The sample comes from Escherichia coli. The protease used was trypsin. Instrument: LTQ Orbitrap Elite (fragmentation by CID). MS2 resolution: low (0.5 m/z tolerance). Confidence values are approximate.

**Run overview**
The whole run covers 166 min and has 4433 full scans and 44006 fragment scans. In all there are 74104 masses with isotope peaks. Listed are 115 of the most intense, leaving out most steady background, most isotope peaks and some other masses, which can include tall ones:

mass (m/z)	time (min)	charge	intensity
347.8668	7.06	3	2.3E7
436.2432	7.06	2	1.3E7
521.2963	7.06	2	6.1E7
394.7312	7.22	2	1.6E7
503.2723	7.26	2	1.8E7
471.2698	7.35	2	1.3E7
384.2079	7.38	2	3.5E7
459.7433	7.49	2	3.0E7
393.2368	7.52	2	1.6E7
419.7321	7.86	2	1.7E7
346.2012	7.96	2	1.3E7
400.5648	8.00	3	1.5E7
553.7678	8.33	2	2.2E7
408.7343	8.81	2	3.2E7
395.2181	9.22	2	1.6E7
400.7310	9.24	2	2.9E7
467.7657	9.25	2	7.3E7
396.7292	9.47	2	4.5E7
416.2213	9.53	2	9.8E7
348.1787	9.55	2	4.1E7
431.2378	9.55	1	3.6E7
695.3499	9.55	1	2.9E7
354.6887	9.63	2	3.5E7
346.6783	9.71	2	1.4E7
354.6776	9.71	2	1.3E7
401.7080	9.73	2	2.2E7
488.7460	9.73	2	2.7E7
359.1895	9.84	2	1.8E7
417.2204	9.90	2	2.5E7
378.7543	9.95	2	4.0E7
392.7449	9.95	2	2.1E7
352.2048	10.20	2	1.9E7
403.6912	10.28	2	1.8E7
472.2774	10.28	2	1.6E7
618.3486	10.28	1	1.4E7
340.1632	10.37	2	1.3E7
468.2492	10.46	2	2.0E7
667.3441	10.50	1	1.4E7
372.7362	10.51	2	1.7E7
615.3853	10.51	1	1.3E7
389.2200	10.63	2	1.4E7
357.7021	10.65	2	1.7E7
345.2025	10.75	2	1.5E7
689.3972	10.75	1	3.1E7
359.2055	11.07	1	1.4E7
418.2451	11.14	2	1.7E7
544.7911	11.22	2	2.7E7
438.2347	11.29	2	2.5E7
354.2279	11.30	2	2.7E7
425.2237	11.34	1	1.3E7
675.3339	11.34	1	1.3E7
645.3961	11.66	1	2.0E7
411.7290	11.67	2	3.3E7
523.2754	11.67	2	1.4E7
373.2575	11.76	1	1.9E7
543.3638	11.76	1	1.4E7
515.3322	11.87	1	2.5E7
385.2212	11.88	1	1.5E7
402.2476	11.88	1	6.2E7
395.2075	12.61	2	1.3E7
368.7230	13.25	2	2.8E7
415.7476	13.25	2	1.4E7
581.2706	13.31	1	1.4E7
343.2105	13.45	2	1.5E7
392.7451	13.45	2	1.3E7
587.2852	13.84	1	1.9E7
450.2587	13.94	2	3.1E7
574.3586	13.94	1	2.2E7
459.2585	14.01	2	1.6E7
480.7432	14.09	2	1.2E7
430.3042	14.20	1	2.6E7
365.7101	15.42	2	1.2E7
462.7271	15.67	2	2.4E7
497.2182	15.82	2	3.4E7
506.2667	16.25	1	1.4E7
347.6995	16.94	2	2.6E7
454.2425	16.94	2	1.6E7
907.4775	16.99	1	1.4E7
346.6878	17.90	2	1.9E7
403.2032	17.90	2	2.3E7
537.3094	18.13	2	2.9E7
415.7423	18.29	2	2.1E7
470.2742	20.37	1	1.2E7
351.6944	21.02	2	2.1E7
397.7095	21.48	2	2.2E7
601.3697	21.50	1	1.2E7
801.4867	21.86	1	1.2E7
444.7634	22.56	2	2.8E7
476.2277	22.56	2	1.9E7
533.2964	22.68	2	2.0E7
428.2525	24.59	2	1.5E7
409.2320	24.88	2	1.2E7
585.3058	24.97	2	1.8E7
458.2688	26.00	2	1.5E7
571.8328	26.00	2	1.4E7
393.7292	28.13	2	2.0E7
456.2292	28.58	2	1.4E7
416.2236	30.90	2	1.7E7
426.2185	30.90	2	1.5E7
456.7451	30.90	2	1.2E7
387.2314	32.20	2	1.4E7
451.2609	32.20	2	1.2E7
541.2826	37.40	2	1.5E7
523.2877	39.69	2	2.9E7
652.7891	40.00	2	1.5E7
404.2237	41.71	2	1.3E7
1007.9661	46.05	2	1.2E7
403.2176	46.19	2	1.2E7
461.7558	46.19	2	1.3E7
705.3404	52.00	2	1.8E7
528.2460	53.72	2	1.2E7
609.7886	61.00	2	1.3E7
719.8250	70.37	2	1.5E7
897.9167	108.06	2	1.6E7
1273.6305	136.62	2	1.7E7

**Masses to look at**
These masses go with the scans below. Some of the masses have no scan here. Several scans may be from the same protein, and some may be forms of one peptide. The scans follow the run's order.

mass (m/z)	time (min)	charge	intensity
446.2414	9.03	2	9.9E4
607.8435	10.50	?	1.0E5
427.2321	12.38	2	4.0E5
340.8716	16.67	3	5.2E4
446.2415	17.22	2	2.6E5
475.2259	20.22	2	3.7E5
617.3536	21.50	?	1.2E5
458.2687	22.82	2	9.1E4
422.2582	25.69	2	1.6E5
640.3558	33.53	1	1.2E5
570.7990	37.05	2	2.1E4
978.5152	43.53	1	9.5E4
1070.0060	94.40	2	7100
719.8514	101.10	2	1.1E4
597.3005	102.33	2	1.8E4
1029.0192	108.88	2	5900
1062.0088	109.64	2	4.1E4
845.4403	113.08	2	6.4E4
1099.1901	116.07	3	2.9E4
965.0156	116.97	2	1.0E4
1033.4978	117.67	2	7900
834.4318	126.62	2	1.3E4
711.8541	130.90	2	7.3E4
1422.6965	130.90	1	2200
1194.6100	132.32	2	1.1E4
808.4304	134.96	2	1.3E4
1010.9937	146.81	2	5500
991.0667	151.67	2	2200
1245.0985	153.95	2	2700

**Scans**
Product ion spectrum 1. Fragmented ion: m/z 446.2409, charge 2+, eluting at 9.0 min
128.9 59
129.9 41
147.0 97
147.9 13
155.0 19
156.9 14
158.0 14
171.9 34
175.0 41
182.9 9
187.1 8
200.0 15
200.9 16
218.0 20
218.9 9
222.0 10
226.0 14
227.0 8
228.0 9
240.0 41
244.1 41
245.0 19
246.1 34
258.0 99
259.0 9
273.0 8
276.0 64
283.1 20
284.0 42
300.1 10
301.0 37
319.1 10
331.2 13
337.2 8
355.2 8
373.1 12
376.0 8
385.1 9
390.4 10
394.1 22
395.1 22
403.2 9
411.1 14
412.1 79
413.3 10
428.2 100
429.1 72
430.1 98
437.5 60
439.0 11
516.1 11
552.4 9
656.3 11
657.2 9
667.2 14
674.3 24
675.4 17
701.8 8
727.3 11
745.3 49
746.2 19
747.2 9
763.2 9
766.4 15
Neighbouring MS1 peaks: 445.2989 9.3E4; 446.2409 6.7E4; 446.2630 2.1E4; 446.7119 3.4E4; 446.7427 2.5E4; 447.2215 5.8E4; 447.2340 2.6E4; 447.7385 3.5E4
Candidates, best first: {"REVMGTAK": 0.98}
Source protein: ATP-binding protein Uup (uup, P43672)
Assigned peaks: a1+ or y1-H2O+ 128.9 | y1+ 147.0 | y2-H2O+ 200.0 | y2+ 218.0 | a2+ 258.0 | y3+ 319.1 | y4+ 376.0 | b3+ 385.1 | parent-H2O++ 437.5 | b4+ 516.1 | b6-H2O+ 656.3 | b6+ 674.3 | b7-H2O+ 727.3 | b7+ 745.3 | b7+ isotope 746.2

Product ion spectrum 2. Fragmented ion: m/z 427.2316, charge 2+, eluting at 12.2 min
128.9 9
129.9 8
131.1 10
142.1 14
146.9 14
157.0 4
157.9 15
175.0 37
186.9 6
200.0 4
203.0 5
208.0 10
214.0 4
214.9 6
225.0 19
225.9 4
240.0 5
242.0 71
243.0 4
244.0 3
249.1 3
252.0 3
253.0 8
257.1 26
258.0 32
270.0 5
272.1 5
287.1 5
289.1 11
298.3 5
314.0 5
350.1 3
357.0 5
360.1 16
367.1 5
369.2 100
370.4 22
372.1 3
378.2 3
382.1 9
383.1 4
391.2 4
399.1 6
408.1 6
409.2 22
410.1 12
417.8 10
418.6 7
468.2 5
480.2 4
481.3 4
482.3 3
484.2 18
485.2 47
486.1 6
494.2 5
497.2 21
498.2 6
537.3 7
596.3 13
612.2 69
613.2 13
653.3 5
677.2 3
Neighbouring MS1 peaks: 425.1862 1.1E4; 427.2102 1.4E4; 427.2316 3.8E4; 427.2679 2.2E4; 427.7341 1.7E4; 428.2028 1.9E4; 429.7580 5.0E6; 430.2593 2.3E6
Candidates, best first: {"LQQDPPR": 0.99}
Source protein: ATP-binding protein Uup (uup, P43672)
Assigned peaks: y1-H2O+ 157.0 | y1-NH3+ 157.9 | y1+ 175.0 | a2+ 214.0 | b2-NH3+ 225.0 | b2+ 242.0 | y2+ 272.1 | y3+ 369.2 | b4-NH3+ 468.2 | y4+ 484.2 | b4+ 485.2 | b4+ isotope 486.1 | y5+ 612.2 | y5+ isotope 613.2

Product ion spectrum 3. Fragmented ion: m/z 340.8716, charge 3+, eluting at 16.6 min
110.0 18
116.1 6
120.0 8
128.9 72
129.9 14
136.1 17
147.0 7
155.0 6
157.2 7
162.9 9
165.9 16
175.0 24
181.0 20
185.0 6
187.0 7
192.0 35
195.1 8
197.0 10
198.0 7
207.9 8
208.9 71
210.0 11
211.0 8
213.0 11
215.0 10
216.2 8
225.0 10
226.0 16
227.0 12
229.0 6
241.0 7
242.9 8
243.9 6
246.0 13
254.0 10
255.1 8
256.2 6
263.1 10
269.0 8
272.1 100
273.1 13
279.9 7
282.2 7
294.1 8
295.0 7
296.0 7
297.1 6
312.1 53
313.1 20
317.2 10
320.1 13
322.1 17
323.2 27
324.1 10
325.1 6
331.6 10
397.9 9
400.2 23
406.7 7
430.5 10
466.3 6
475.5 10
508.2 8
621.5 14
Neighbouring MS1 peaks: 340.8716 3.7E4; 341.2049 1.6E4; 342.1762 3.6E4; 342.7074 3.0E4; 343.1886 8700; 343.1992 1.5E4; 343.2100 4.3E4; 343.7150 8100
Candidates, best first: {"AHELGLKPR": 0.99}
Source protein: 3-ketoacyl-CoA thiolase FadA (fadA, P21151)
Assigned peaks: Imm-H 110.0 | y1+ 175.0 | a2+ 181.0 | b2+ 208.9 | b4++ 226.0 | y2+ 272.1 | b3-H2O+ 320.1 | y3+ 400.2 | y7++ 406.7 | y8++ 475.5 | b5+ 508.2

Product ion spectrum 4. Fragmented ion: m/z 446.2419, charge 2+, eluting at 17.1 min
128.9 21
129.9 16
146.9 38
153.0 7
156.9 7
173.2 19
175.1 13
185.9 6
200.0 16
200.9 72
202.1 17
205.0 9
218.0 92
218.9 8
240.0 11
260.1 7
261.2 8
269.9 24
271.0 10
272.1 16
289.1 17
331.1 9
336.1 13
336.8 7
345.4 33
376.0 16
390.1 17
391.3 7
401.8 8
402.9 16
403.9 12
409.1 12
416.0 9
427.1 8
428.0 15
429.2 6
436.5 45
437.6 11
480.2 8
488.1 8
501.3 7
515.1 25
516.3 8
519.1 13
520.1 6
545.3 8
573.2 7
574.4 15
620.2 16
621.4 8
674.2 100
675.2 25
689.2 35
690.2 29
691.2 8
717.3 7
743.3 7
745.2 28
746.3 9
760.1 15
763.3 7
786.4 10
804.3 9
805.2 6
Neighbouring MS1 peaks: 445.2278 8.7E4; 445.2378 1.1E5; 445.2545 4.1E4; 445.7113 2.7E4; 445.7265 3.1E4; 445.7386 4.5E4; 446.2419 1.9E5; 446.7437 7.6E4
Same precursor as scan 1, but 8 min later. The peaks in common include scan 1's b6+, b7+, y1+, y2+ and y4+.
Candidates, best first: {"REVMGTAK": 0.60}
Source protein: ATP-binding protein Uup (uup, P43672), if the peptide is right
Assigned peaks: y1-H2O+ or a1+ 128.9 | y1+ 146.9 | y2-H2O+ 200.0 | y2-NH3+ 200.9 | y2+ 218.0 | y4+ 376.0 | a4+ 488.1 | b5+ 573.2 | b6+ 674.2 | b6+ isotope 675.2 | b7+ 745.2 | b7+ isotope 746.3

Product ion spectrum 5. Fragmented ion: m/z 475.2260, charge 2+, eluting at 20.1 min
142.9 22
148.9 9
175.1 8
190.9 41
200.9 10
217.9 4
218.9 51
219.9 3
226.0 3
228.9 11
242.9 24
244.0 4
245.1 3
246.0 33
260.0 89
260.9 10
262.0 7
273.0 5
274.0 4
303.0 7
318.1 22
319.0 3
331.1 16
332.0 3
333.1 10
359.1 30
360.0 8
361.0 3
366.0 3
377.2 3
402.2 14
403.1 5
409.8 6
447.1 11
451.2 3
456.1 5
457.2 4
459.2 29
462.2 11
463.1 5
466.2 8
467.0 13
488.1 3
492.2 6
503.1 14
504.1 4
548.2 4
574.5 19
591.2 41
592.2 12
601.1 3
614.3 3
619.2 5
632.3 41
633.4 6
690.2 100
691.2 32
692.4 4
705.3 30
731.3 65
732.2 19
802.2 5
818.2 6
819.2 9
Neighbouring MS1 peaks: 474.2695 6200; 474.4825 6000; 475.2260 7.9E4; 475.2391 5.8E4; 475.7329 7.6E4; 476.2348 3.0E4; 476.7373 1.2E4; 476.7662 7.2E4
Candidates, best first: {"MQVEEASR": 0.99}
Source protein: ATP-binding protein Uup (uup, P43672)
Assigned peaks: y1+ 175.1 | b2-NH3+ 242.9 | b2+ 260.0 | a3+ 331.1 | y3+ 333.1 | b3+ 359.1 | b3+ isotope 360.0 | y4+ 462.2 | y4+ isotope 463.1 | parent-H2O++ 466.2 | b4+ 488.1 | y5+ 591.2 | y5+ isotope 592.2 | y6+ 690.2 | y6+ isotope 691.2 | y7+ 818.2

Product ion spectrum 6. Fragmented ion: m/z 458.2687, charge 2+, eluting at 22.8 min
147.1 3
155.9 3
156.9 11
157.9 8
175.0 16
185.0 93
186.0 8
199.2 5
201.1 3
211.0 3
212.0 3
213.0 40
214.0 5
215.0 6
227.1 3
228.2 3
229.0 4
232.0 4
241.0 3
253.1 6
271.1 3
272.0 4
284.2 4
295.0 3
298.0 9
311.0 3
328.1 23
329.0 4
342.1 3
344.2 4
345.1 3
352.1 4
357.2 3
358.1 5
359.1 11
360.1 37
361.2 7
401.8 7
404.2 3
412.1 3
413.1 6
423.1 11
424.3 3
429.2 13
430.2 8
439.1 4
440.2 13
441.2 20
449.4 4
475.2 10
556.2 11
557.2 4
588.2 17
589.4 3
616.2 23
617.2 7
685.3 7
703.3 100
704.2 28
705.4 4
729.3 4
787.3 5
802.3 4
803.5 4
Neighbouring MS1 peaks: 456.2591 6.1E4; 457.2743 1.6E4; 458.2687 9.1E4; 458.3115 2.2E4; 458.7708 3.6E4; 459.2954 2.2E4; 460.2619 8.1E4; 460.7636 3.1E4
Candidates, best first: {"IVDLDRGK": 0.99}
Source protein: ATP-binding protein Uup (uup, P43672)
Assigned peaks: y1+ 147.1 | a2+ 185.0 | b2+ 213.0 | b3+ 328.1 | y3-H2O+ 342.1 | y3+ 360.1 | y3+ isotope 361.2 | a4+ 413.1 | b4-H2O+ 423.1 | b4-H2O+ isotope 424.3 | b4+ 441.2 | y4+ 475.2 | b5+ 556.2 | b5+ isotope 557.2 | y5+ 588.2 | y6-H2O+ 685.3 | y6+ 703.3 | y6+ isotope 704.2 | y7+ 802.3

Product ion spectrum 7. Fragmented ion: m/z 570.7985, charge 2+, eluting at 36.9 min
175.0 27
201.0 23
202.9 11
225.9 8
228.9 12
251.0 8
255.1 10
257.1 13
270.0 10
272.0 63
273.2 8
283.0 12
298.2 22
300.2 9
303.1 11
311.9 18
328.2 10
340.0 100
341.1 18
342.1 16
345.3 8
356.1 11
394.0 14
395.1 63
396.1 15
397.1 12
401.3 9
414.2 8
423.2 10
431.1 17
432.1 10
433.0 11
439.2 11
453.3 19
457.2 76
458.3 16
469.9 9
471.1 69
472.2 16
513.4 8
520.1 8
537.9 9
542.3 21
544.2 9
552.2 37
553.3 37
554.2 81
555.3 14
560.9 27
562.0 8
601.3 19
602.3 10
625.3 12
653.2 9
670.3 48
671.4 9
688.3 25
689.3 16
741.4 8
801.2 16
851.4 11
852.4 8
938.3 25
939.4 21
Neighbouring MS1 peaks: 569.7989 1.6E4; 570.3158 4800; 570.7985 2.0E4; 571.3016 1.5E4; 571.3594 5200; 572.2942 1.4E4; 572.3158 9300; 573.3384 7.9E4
Candidates, best first: {"[Gln->pyro-Glu]-QEVMVNGKPR": 0.99}
Source protein: ATP-binding protein Uup (uup, P43672)
Assigned peaks: y1+ 175.0 | y2-NH3+ 255.1 | y2+ 272.0 | b3+ 340.0 | y7++ 401.3 | y4-H2O+ 439.2 | y4+ 457.2 | y4+ isotope 458.3 | b4+ 471.1 | b4+ isotope 472.2 | b5-H2O+ 552.2 | y5-NH3+ 554.2 | y5-NH3+ isotope 555.3 | y6-NH3+ 653.2 | y6+ 670.3 | y6+ isotope 671.4 | b7+ 741.4 | y7+ 801.2

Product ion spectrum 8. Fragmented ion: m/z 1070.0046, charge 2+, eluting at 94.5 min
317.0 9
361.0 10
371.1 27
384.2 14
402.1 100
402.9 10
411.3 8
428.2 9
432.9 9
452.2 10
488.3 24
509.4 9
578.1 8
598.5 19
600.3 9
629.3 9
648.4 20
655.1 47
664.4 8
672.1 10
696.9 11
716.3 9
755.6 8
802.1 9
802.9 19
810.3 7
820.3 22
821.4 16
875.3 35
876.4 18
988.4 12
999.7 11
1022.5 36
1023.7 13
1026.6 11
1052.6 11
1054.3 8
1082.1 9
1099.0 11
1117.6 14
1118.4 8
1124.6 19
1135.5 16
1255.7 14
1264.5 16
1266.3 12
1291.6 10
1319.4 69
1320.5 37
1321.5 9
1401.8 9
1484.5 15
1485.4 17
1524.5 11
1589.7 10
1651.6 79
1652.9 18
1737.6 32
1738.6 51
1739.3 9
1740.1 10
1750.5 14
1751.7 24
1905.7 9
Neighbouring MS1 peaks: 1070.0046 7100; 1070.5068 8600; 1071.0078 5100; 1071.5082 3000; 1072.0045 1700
Candidates, best first: {"SMAVVGC[Carbamidomethyl]DPSIM[Oxidation]GYGPVPASK": 0.99}
Source protein: 3-ketoacyl-CoA thiolase FadA (fadA, P21151)
Assigned peaks: a4+ 361.0 | b4-H2O+ 371.1 | y4+ 402.1 | b5+ 488.3 | y7+ 655.1 | b8-H2O+ 802.1 | b8+ 820.3 | y9+ 875.3 | y9+ isotope 876.4 | y10+ 1022.5 | y10+ isotope 1023.7 | y20++ 1026.6 | b11+ or y11-H2O+ 1117.6 | y11-NH3+ 1118.4 | y11+ 1135.5 | b12+ 1264.5 | y13+ 1319.4 | y13+ isotope 1320.5 | b14+ 1484.5 | b14+ isotope 1485.4 | y16+ 1651.6 | b17+ 1737.6 | y17+ 1750.5 | b19+ 1905.7

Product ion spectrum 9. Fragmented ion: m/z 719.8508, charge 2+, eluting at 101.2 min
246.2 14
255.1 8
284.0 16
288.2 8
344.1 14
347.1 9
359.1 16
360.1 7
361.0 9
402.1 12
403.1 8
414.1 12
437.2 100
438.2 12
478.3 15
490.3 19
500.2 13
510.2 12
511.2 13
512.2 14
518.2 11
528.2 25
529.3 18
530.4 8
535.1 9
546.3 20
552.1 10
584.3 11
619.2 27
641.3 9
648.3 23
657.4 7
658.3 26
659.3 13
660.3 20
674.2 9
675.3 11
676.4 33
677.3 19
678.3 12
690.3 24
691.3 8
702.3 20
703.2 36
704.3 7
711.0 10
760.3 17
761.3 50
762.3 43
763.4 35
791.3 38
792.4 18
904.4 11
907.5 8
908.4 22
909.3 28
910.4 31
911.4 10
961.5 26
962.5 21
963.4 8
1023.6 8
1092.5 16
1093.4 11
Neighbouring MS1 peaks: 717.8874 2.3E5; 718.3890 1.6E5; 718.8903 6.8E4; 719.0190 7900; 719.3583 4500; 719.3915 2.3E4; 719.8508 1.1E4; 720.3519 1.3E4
Candidates, best first: {"AAGM[Oxidation]MGLTAEMLAR": 0.98}
Source protein: 3-ketoacyl-CoA thiolase FadA (fadA, P21151)
Assigned peaks: y2+ 246.2 | b4+ 347.1 | y3+ 359.1 | b5+ 478.3 | y4+ 490.3 | b6+ 535.1 | y5+ 619.2 | b7+ 648.3 | y6+ 690.3 | y6+ isotope 691.3 | parent-H2O++ 711.0 | y7+ 791.3 | y7+ isotope 792.4 | y8+ 904.4 | y9+ 961.5 | y10+ 1092.5 | y10+ isotope 1093.4

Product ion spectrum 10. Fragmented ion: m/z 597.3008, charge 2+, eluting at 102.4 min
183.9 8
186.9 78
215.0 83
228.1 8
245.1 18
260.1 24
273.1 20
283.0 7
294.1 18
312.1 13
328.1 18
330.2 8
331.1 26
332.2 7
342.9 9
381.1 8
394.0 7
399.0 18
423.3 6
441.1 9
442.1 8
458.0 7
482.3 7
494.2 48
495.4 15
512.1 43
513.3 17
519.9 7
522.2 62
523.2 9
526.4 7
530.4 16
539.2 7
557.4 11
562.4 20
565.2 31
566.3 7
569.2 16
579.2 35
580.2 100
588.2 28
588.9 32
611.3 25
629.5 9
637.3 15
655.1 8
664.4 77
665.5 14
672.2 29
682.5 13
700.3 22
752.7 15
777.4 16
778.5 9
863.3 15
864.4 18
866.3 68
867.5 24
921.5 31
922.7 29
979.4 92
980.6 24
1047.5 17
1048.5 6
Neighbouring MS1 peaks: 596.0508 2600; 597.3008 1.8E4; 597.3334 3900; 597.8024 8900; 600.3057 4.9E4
Candidates, best first: {"TLLNDDPMFK": 0.99}
Source protein: N-acetylmuramoyl-L-alanine amidase AmiB (amiB, P26365)
Assigned peaks: a2+ 186.9 | b2+ 215.0 | y2+ 294.1 | b3+ 328.1 | b4+ 442.1 | y4+ 522.2 | y4+ isotope 523.2 | b5-H2O+ 539.2 | parent-H2O++ 588.2 | y5+ 637.3 | b6-NH3+ 655.1 | b6+ 672.2 | y7+ 866.3 | y7+ isotope 867.5 | y8+ 979.4 | y8+ isotope 980.6 | b9+ 1047.5 | b9+ isotope 1048.5

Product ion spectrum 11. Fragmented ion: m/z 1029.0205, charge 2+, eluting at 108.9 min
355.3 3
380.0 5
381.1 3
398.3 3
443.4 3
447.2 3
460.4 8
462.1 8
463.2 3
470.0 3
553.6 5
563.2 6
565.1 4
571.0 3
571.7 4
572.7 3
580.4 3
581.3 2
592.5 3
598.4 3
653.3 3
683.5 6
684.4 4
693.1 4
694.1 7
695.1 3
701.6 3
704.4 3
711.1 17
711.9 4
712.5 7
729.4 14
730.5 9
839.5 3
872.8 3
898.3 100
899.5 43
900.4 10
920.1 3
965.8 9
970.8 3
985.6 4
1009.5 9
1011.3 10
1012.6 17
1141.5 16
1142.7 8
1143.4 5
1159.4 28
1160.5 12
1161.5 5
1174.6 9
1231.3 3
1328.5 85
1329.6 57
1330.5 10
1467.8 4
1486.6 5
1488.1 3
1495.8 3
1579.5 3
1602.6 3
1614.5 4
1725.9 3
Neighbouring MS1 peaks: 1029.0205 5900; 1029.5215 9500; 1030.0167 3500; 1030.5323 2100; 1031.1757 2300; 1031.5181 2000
Candidates, best first: {"ISLEQGTPGFEPPLEGETR": 0.99}
Source protein: Uncharacterized isomerase YddE (yddE, P58292)
Assigned peaks: y4+ 462.1 | y4+ isotope 463.2 | b5+ 571.0 | y6+ 704.4 | b7-H2O+ 711.1 | b7+ 729.4 | y8+ 898.3 | y8+ isotope 899.5 | y9-H2O+ 1009.5 | b10-H2O+ 1012.6 | b11-H2O+ 1141.5 | b11-H2O+ isotope 1142.7 | b11+ 1159.4 | b11+ isotope 1160.5 | y10+ 1174.6 | y12+ 1328.5 | y12+ isotope 1329.6 | y14+ 1486.6

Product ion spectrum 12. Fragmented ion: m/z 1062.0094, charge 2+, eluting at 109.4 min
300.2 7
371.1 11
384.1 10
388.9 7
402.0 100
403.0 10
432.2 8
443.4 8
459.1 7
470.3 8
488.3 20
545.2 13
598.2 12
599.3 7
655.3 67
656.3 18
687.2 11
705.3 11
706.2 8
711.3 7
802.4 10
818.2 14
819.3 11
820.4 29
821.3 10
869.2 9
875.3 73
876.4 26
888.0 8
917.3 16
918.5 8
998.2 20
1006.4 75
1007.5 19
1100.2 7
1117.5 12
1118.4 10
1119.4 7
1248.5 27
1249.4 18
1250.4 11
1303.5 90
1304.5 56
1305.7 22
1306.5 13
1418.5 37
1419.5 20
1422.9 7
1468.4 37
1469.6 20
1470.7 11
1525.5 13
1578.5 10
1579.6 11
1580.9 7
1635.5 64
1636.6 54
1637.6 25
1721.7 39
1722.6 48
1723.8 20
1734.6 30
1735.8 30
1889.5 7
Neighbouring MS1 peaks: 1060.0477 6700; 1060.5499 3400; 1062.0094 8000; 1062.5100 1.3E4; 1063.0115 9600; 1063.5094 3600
Relative to scan 8, this peptide measures about 15.99 Da lighter. The peaks in common include that scan's b5+, b8+, y4+, y7+ and y9+. Shifted by that mass: that scan's b12+ to 1248.5, b14+ to 1468.4, b17+ to 1721.7, y10+ to 1006.4, y13+ to 1303.5.
Candidates, best first: {"SMAVVGC[Carbamidomethyl]DPSIMGYGPVPASK": 0.99}
Source protein: 3-ketoacyl-CoA thiolase FadA (fadA, P21151)
Assigned peaks: b4-H2O+ 371.1 | y4-H2O+ 384.1 | b4+ 388.9 | y4+ 402.0 | y4+ isotope 403.0 | b5-H2O+ 470.3 | b5+ 488.3 | b6+ 545.2 | y6+ 598.2 | y7+ 655.3 | y7+ isotope 656.3 | b7-H2O+ 687.2 | b7+ 705.3 | b8-H2O+ 802.4 | y8+ 818.2 | b8+ 820.4 | b8+ isotope 821.3 | y9+ 875.3 | y9+ isotope 876.4 | b9+ 917.3 | b9+ isotope 918.5 | y10+ 1006.4 | y10+ isotope 1007.5 | b11-NH3+ 1100.2 | b11+ 1117.5 | b11+ isotope 1118.4 | b12+ 1248.5 | b12+ isotope 1249.4 | y13+ 1303.5 | y13+ isotope 1304.5 | y14+ 1418.5 | y14+ isotope 1419.5 | b14+ 1468.4 | b14+ isotope 1469.6 | b15+ 1525.5 | y15+ 1578.5 | y15+ isotope 1579.6 | y16+ 1635.5 | y16+ isotope 1636.6 | b17+ 1721.7 | b17+ isotope 1722.6 | y17+ 1734.6 | y17+ isotope 1735.8

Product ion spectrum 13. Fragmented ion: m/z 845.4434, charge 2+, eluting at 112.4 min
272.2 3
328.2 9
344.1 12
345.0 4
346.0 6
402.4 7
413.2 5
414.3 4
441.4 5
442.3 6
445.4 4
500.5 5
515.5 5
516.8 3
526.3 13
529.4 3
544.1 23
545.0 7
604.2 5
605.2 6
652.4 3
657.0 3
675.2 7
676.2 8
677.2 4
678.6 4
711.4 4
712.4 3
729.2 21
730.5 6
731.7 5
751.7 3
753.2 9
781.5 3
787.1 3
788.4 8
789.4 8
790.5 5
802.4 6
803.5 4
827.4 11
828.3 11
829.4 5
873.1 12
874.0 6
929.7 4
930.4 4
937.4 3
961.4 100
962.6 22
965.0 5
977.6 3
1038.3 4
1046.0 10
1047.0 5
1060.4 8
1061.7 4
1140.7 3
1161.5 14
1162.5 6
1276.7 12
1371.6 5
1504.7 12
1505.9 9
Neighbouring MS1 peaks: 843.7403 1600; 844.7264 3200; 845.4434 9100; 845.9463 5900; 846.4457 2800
Candidates, best first: {"GKPMDTVPLVMMAATK": 0.99}
Source protein: L-arabinose-binding periplasmic protein (araF, P02924)
Assigned peaks: y6+ 652.4 | b7-H2O+ 711.4 | b7+ 729.2 | y14++ 753.2 | y9+ 961.4 | y9+ isotope 962.6 | b10+ 1038.3 | y10+ 1060.4 | y11+ 1161.5 | y11+ isotope 1162.5 | y12+ 1276.7 | b13+ 1371.6 | y14+ 1504.7 | y14+ isotope 1505.9

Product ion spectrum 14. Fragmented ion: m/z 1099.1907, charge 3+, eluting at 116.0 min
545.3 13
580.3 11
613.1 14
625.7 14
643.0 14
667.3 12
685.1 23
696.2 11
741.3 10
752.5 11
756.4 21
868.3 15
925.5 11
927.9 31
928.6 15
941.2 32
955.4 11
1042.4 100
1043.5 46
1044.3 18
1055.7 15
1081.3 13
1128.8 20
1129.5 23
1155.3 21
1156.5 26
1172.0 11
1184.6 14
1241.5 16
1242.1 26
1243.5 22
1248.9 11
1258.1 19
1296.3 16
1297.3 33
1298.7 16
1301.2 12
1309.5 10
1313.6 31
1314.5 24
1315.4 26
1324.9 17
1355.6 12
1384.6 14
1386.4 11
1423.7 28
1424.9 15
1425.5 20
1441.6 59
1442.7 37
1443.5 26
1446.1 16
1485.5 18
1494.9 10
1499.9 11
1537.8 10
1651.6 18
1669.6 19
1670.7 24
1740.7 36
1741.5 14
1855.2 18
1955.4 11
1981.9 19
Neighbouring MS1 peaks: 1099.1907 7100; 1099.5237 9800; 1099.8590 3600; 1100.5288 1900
Candidates, best first: {"AGHLTYLGDAEIGDNVNIGAGTITC[Carbamidomethyl]NYDGANK at M+1": 0.60, "AGHLTYLGDAEIGDNVN[Deamidated]IGAGTITC[Carbamidomethyl]NYDGANK": 0.15, "AGHLTYLGDAEIGDN[Deamidated]VNIGAGTITC[Carbamidomethyl]NYDGANK": 0.10}
Source protein: Bifunctional protein GlmU (glmU, P0ACC8)
Assigned peaks (best match): y6+ 667.3 | b7+ 756.4 | b18++ 927.9 | b9+ 928.6 | y8+ 941.2 | y9+ 1042.4 | y9+ isotope 1043.5 | y10+ 1155.3 | b12+ or y24++ 1241.5 | b13+ 1298.7 | y12+ 1313.6 | y13+ 1384.6 | y14+ 1441.6 | y14+ isotope 1442.7 | b17+ 1740.7 | b20+ 1981.9

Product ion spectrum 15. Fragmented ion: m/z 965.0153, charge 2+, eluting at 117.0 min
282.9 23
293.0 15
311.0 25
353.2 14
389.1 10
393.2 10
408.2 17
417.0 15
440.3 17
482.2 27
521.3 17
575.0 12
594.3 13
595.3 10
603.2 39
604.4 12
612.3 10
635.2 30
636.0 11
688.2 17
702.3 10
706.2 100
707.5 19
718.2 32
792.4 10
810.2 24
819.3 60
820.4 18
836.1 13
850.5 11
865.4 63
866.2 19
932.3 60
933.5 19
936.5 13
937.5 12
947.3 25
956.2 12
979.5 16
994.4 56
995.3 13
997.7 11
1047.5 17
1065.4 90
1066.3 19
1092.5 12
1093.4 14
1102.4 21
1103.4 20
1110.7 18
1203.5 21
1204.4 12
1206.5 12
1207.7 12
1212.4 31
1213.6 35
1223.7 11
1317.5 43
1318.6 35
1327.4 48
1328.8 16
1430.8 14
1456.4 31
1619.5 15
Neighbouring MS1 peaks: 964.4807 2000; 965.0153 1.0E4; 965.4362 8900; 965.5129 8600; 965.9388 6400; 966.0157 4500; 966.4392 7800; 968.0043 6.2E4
Candidates, best first: {"QIQEINTGILIANGADMK": 0.99}
Source protein: Bifunctional protein GlmU (glmU, P0ACC8)
Assigned peaks: b3-NH3+ 353.2 | y3+ 393.2 | b4-NH3+ 482.2 | b5-H2O+ 594.3 | b5+ 612.3 | y6+ 635.2 | y6+ isotope 636.0 | y7-H2O+ 688.2 | y7+ 706.2 | b7-NH3+ 810.2 | y8+ 819.3 | y8+ isotope 820.4 | y9+ 932.3 | y9+ isotope 933.5 | b9-H2O+ 979.5 | b10-H2O+ 1092.5 | b10-NH3+ 1093.4 | y11+ 1102.4 | y12+ 1203.5 | y12+ isotope 1204.4 | b11-NH3+ 1206.5 | b11+ 1223.7 | y13+ 1317.5 | y13+ isotope 1318.6 | y14+ 1430.8

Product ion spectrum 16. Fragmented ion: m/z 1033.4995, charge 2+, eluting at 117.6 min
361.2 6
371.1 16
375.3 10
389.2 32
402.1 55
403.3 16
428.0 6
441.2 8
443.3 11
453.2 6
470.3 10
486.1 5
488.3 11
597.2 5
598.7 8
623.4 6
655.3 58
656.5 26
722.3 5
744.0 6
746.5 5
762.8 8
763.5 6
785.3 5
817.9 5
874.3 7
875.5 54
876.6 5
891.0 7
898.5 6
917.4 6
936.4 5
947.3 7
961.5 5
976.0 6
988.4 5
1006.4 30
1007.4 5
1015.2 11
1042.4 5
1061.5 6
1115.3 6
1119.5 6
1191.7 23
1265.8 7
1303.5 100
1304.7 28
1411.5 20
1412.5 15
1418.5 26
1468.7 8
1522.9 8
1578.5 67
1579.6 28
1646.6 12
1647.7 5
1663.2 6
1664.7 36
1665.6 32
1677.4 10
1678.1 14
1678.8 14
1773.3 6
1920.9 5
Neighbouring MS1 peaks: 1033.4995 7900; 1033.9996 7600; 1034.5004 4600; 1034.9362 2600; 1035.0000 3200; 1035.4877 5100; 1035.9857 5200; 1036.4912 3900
Against scan 12, the neutral mass is about 57.02 Da lighter. Shared peaks include that scan's b4+, b5+, y4+, y7+, y9+, y10+, y13+ and y14+. Shifted by that mass: scan 12's b12+ to 1191.7, b14+ to 1411.5, b15+ to 1468.7, b17+ to 1664.7, y16+ to 1578.5.
Candidates, best first: {"SMAVVGCDPSIMGYGPVPASK": 0.99}
Source protein: 3-ketoacyl-CoA thiolase FadA (fadA, P21151)
Assigned peaks: a4+ 361.2 | b4-H2O+ 371.1 | b4+ 389.2 | y4+ 402.1 | y4+ isotope 403.3 | b5-H2O+ 470.3 | b5+ 488.3 | y7+ 655.3 | y7+ isotope 656.5 | y9+ 875.5 | y9+ isotope 876.6 | b10+ 947.3 | y10-H2O+ 988.4 | y10+ 1006.4 | y10+ isotope 1007.4 | b11-H2O+ 1042.4 | y11+ 1119.5 | b12+ 1191.7 | y13+ 1303.5 | y13+ isotope 1304.7 | b14+ 1411.5 | b14+ isotope 1412.5 | y14+ 1418.5 | b15+ 1468.7 | y16+ 1578.5 | y16+ isotope 1579.6 | b17-H2O+ 1646.6 | b17-H2O+ isotope 1647.7 | b17+ 1664.7 | b17+ isotope 1665.6

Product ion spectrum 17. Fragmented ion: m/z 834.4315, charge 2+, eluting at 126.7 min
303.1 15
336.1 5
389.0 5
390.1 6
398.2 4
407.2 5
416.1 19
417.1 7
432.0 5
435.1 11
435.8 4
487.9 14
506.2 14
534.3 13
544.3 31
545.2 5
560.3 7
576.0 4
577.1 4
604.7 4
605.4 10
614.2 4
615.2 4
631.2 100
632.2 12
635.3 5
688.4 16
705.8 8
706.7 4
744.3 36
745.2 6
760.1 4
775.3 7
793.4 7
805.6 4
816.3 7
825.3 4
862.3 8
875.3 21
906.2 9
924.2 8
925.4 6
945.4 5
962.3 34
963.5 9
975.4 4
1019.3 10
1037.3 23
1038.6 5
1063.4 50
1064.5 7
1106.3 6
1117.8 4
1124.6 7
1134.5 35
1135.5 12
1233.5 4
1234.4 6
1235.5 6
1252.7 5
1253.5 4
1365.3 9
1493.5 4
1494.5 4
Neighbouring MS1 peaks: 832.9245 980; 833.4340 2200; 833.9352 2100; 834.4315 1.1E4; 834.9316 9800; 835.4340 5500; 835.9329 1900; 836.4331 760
Candidates, best first: {"VGYDVATSMISQLQR": 0.99}
Source protein: N-acetylmuramoyl-L-alanine amidase AmiB (amiB, P26365)
Assigned peaks: y2+ 303.1 | y3-H2O+ 398.2 | y3+ 416.1 | b4+ 435.1 | a5+ 506.2 | b5+ 534.3 | y4+ 544.3 | y4+ isotope 545.2 | y5-NH3+ 614.2 | y5+ 631.2 | y5+ isotope 632.2 | y6+ 744.3 | y6+ isotope 745.2 | b8-H2O+ 775.3 | b8+ 793.4 | parent-H2O++ 825.3 | y7+ 875.3 | b9-H2O+ 906.2 | b9+ 924.2 | b9+ isotope 925.4 | y8-NH3+ 945.4 | y8+ 962.3 | b10-H2O+ 1019.3 | b10+ 1037.3 | y9+ 1063.4 | y9+ isotope 1064.5 | b11-H2O+ 1106.3 | y10+ 1134.5 | y10+ isotope 1135.5 | y11+ 1233.5 | b12-H2O+ 1234.4 | b12-NH3+ 1235.5 | b14+ 1493.5 | y13-NH3+ 1494.5

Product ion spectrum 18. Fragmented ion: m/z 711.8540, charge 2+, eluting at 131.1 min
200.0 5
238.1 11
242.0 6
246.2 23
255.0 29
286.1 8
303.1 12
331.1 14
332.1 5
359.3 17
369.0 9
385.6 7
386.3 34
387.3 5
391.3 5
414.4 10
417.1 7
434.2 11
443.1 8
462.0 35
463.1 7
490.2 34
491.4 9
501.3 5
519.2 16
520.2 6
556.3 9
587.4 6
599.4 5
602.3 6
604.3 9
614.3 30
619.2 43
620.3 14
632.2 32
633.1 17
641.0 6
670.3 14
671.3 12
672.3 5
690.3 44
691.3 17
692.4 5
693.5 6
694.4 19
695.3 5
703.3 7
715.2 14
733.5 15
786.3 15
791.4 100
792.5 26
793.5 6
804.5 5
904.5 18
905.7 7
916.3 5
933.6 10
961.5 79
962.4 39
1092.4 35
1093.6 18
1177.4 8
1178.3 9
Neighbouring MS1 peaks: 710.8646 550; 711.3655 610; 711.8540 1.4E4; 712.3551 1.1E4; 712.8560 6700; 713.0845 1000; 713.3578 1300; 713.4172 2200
Compared with scan 9, this peptide measures about 15.99 Da lighter. Shared peaks include that scan's y3+, y4+, y5+, y6+, y7+, y8+, y9+ and y10+. Moved by the same mass: that scan's b4+ to 331.1, b5+ to 462.0, b6+ to 519.2, b7+ to 632.2.
Candidates, best first: {"AAGMMGLTAEMLAR": 0.99}
Source protein: 3-ketoacyl-CoA thiolase FadA (fadA, P21151)
Assigned peaks: b3+ 200.0 | y2+ 246.2 | a4+ 303.1 | b4+ 331.1 | y3+ 359.3 | a5+ 434.2 | b5+ 462.0 | b5+ isotope 463.1 | y4+ 490.2 | y4+ isotope 491.4 | b6-H2O+ 501.3 | b6+ 519.2 | b6+ isotope 520.2 | y5-NH3+ 602.3 | a7+ 604.3 | b7-H2O+ 614.3 | y5+ 619.2 | y5+ isotope 620.3 | b7+ 632.2 | b7+ isotope 633.1 | y6+ 690.3 | y6+ isotope 691.3 | b8-H2O+ 715.2 | b8+ 733.5 | b9-H2O+ 786.3 | y7+ 791.4 | y7+ isotope 792.5 | b9+ 804.5 | y8+ 904.5 | y9+ 961.5 | y9+ isotope 962.4 | y10+ 1092.4 | y10+ isotope 1093.6 | b12+ 1177.4

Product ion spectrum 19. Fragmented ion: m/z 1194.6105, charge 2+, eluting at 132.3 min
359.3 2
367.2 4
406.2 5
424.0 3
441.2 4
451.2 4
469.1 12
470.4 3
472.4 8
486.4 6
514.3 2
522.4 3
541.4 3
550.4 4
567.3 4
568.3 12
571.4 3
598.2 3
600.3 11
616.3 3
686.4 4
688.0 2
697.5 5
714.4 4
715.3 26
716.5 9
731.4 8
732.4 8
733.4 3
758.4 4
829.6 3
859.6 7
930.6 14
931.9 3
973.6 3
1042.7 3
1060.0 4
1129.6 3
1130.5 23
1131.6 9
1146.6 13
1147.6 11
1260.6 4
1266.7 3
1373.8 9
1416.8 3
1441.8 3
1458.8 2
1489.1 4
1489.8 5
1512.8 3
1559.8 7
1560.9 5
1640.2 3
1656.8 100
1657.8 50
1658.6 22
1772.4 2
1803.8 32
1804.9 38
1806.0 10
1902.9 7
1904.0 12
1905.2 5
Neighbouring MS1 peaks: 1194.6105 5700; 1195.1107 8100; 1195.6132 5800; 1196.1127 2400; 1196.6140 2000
Candidates, best first: {"GNSAGVVFPADNLSEAQMQLIAR": 0.99}
Source protein: Uncharacterized isomerase YddE (yddE, P58292)
Assigned peaks: b6-NH3+ 469.1 | y4+ 472.4 | b6+ 486.4 | b7-H2O+ 567.3 | b7-NH3+ 568.3 | y5+ 600.3 | b8-NH3+ 715.3 | y6+ 731.4 | b9+ 829.6 | y7+ 859.6 | y8+ 930.6 | y9-NH3+ 1042.7 | y10+ 1146.6 | y10+ isotope 1147.6 | y12+ 1373.8 | b15-NH3+ 1441.8 | b15+ 1458.8 | b16-NH3+ 1512.8 | y14+ 1559.8 | y14+ isotope 1560.9 | y15+ 1656.8 | y16+ 1803.8 | y16+ isotope 1804.9 | y17+ 1902.9

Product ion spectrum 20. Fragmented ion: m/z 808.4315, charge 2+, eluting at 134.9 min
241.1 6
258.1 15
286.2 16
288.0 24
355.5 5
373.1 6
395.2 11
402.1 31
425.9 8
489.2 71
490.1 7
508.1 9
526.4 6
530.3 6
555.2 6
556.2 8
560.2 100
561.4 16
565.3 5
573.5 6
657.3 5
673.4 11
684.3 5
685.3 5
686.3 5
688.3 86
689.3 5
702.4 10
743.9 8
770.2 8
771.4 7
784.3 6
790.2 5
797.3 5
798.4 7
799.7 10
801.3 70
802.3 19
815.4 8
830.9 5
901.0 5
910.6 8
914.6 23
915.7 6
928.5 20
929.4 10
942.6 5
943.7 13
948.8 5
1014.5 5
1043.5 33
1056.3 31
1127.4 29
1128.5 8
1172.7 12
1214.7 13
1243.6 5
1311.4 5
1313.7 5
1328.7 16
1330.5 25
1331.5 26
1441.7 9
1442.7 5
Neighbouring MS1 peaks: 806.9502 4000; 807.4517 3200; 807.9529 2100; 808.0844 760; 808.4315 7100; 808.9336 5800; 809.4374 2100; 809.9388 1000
Candidates, best first: {"WVSAEEILQASNLR": 0.99}
Source protein: Phosphatase NudJ (nudJ, P0AEI8)
Assigned peaks: a2+ 258.1 | b2+ 286.2 | y2+ 288.0 | b3+ 373.1 | y3+ 402.1 | b4-H2O+ 425.9 | y4+ 489.2 | y4+ isotope 490.1 | b5-H2O+ 555.2 | y5+ 560.2 | y5+ isotope 561.4 | b6-H2O+ 684.3 | y6+ 688.3 | y6+ isotope 689.3 | b6+ 702.4 | y7-NH3+ 784.3 | b7-H2O+ 797.3 | y7+ 801.3 | y7+ isotope 802.3 | b7+ 815.4 | b8-H2O+ 910.6 | y8+ 914.6 | y8+ isotope 915.7 | b8+ 928.5 | b8+ isotope 929.4 | y9+ 1043.5 | b9+ 1056.3 | b10+ 1127.4 | b10+ isotope 1128.5 | y10+ 1172.7 | b11+ 1214.7 | y11+ 1243.6 | b12-NH3+ 1311.4 | y12-NH3+ 1313.7 | b12+ 1328.7 | y12+ 1330.5 | b13+ 1441.7 | b13+ isotope 1442.7

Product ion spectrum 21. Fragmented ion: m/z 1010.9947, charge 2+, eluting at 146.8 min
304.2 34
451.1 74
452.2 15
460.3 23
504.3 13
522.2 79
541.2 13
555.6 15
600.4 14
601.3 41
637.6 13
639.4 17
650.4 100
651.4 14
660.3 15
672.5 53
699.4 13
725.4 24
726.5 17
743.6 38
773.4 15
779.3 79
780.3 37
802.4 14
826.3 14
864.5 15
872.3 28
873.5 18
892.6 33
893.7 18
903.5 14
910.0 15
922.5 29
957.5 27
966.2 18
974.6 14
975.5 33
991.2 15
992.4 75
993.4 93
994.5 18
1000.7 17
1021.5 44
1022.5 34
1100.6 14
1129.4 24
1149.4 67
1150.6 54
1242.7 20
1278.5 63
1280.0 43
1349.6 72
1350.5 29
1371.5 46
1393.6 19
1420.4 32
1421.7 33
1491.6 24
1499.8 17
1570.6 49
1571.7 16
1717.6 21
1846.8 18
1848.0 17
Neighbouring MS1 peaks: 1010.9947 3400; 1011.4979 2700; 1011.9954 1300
Candidates, best first: {"VLADMAAAEQELEQAFER": 0.99}
Source protein: ATP-binding protein Uup (uup, P43672)
Assigned peaks: y2+ 304.2 | y3+ 451.1 | y3+ isotope 452.2 | y4-H2O+ 504.3 | y4+ 522.2 | b6+ 601.3 | y5+ 650.4 | y5+ isotope 651.4 | b7+ 672.5 | b8-H2O+ 725.4 | b8+ 743.6 | y6+ 779.3 | y6+ isotope 780.3 | b9+ 872.3 | b9+ isotope 873.5 | y7+ 892.6 | y7+ isotope 893.7 | y8+ 1021.5 | y8+ isotope 1022.5 | b11+ 1129.4 | y9+ 1149.4 | b12+ 1242.7 | y10+ 1278.5 | y11+ 1349.6 | y11+ isotope 1350.5 | b13+ 1371.5 | y12+ 1420.4 | y13+ 1491.6 | b14+ 1499.8 | b15+ 1570.6 | b15+ isotope 1571.7 | b16+ 1717.6 | b17+ 1846.8 | b17+ isotope 1848.0

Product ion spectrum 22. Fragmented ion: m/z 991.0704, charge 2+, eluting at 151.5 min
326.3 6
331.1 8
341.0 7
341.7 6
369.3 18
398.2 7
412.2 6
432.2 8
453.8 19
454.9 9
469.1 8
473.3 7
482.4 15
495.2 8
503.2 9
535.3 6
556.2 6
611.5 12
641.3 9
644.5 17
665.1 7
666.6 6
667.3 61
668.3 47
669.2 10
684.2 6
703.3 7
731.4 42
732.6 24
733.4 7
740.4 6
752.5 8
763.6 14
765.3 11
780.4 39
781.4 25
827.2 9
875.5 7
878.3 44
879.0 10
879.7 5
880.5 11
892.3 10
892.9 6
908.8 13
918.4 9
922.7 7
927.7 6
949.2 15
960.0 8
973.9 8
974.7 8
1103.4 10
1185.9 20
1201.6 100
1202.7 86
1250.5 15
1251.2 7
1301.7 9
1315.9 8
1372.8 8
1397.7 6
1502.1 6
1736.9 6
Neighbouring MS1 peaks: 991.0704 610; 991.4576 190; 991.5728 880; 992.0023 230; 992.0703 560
Candidates, best first: {"[Gln->pyro-Glu]-QTGVIQGLPLLFSGNNLVK": 0.90}
Source protein: N-acetylmuramoyl-L-alanine amidase AmiB (amiB, P26365)
Assigned peaks: b4+ 369.3 | y4+ 473.3 | b5+ 482.4 | y6+ 644.5 | b7+ 667.3 | y7+ 731.4 | a8+ 752.5 | b8-NH3+ 763.6 | b8+ 780.4 | b8+ isotope 781.4 | y8+ 878.3 | b11+ 1103.4 | y11+ 1201.6 | y11+ isotope 1202.7 | b12+ 1250.5

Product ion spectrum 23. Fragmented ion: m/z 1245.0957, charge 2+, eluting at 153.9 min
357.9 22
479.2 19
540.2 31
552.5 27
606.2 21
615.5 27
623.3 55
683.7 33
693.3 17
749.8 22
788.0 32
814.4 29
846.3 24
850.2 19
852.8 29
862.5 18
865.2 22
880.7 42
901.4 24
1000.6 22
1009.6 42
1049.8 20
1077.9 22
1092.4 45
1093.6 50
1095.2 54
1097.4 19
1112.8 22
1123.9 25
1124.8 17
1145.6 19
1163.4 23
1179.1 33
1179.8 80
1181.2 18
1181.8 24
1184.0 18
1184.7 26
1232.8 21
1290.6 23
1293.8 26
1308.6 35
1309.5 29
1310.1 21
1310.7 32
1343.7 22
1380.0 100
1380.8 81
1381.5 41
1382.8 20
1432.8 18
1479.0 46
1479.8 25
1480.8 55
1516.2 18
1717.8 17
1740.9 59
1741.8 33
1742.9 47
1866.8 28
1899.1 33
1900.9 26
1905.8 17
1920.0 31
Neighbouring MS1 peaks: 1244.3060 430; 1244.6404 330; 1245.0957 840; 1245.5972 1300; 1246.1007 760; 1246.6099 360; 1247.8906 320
Candidates, best first: {"NVEGSVYDFVAEGIEEQAEYLK": 0.90}
Source protein: ATP-binding protein Uup (uup, P43672)
Assigned peaks: y4+ 552.5 | y5+ 623.3 | b8-H2O+ 846.3 | y7+ 880.7 | y8+ 1009.6 | b10-NH3+ 1093.6 | y10+ 1179.8 | b11+ 1181.8 | b12-NH3+ 1293.8 | y11+ 1308.6 | y11+ isotope 1309.5 | b12+ 1310.7 | y12+ 1380.0 | y13+ 1479.0 | y13+ isotope 1479.8 | b14+ 1480.8 | y15+ 1740.9 | y15+ isotope 1741.8 | b17+ 1866.8 | b18-H2O+ 1920.0

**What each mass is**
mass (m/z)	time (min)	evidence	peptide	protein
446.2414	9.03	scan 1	REVMGTAK	uup
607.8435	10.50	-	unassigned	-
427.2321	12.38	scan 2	LQQDPPR	uup
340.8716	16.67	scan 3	AHELGLKPR	fadA
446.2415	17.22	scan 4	REVMGTAK (uncertain)	uup, if the peptide is right
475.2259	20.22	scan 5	MQVEEASR	uup
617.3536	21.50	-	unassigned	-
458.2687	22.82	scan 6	IVDLDRGK	uup
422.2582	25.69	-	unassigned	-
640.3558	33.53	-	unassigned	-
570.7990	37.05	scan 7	[Gln->pyro-Glu]-QEVMVNGKPR	uup
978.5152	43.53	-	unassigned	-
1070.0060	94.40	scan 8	SMAVVGC[Carbamidomethyl]DPSIM[Oxidation]GYGPVPASK	fadA
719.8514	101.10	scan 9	AAGM[Oxidation]MGLTAEMLAR	fadA
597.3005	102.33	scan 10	TLLNDDPMFK	amiB
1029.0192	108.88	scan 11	ISLEQGTPGFEPPLEGETR	yddE
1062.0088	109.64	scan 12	SMAVVGC[Carbamidomethyl]DPSIMGYGPVPASK	fadA
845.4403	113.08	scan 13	GKPMDTVPLVMMAATK	araF
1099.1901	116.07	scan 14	AGHLTYLGDAEIGDNVNIGAGTITC[Carbamidomethyl]NYDGANK at M+1 (modification uncertain)	glmU
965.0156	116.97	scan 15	QIQEINTGILIANGADMK	glmU
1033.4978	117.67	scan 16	SMAVVGCDPSIMGYGPVPASK	fadA
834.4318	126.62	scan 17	VGYDVATSMISQLQR	amiB
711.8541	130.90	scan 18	AAGMMGLTAEMLAR	fadA
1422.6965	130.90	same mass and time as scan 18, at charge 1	AAGMMGLTAEMLAR	fadA
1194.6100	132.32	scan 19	GNSAGVVFPADNLSEAQMQLIAR	yddE
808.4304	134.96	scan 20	WVSAEEILQASNLR	nudJ
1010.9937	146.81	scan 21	VLADMAAAEQELEQAFER	uup
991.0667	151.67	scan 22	[Gln->pyro-Glu]-QTGVIQGLPLLFSGNNLVK	amiB
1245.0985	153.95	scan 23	NVEGSVYDFVAEGIEEQAEYLK	uup

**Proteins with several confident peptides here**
- Scans 1, 2, 5, 6, 7, 21 and 23: 7 peptides of ATP-binding protein Uup (uup, P43672). These scans cover residues 71-99, 223-230, 299-314, 409-418 and 607-624 of its 635 residues. Scan 4 may belong here too.
- Scans 3, 8, 9, 12, 16 and 18: 3 peptides of 3-ketoacyl-CoA thiolase FadA (fadA, P21151). These scans cover residues 143-156, 256-264 and 269-289 of its 387 residues.
- Scans 10, 17 and 22: 3 peptides of N-acetylmuramoyl-L-alanine amidase AmiB (amiB, P26365). These scans cover residues 65-83, 228-237 and 340-354 of its 445 residues.
- Scans 11 and 19: 2 peptides of Uncharacterized isomerase YddE (yddE, P58292). These scans cover residues 18-40 and 116-134 of its 297 residues.
- Scans 14 and 15: 2 peptides of Bifunctional protein GlmU (glmU, P0ACC8). These scans cover residues 164-181 and 361-392 of its 456 residues.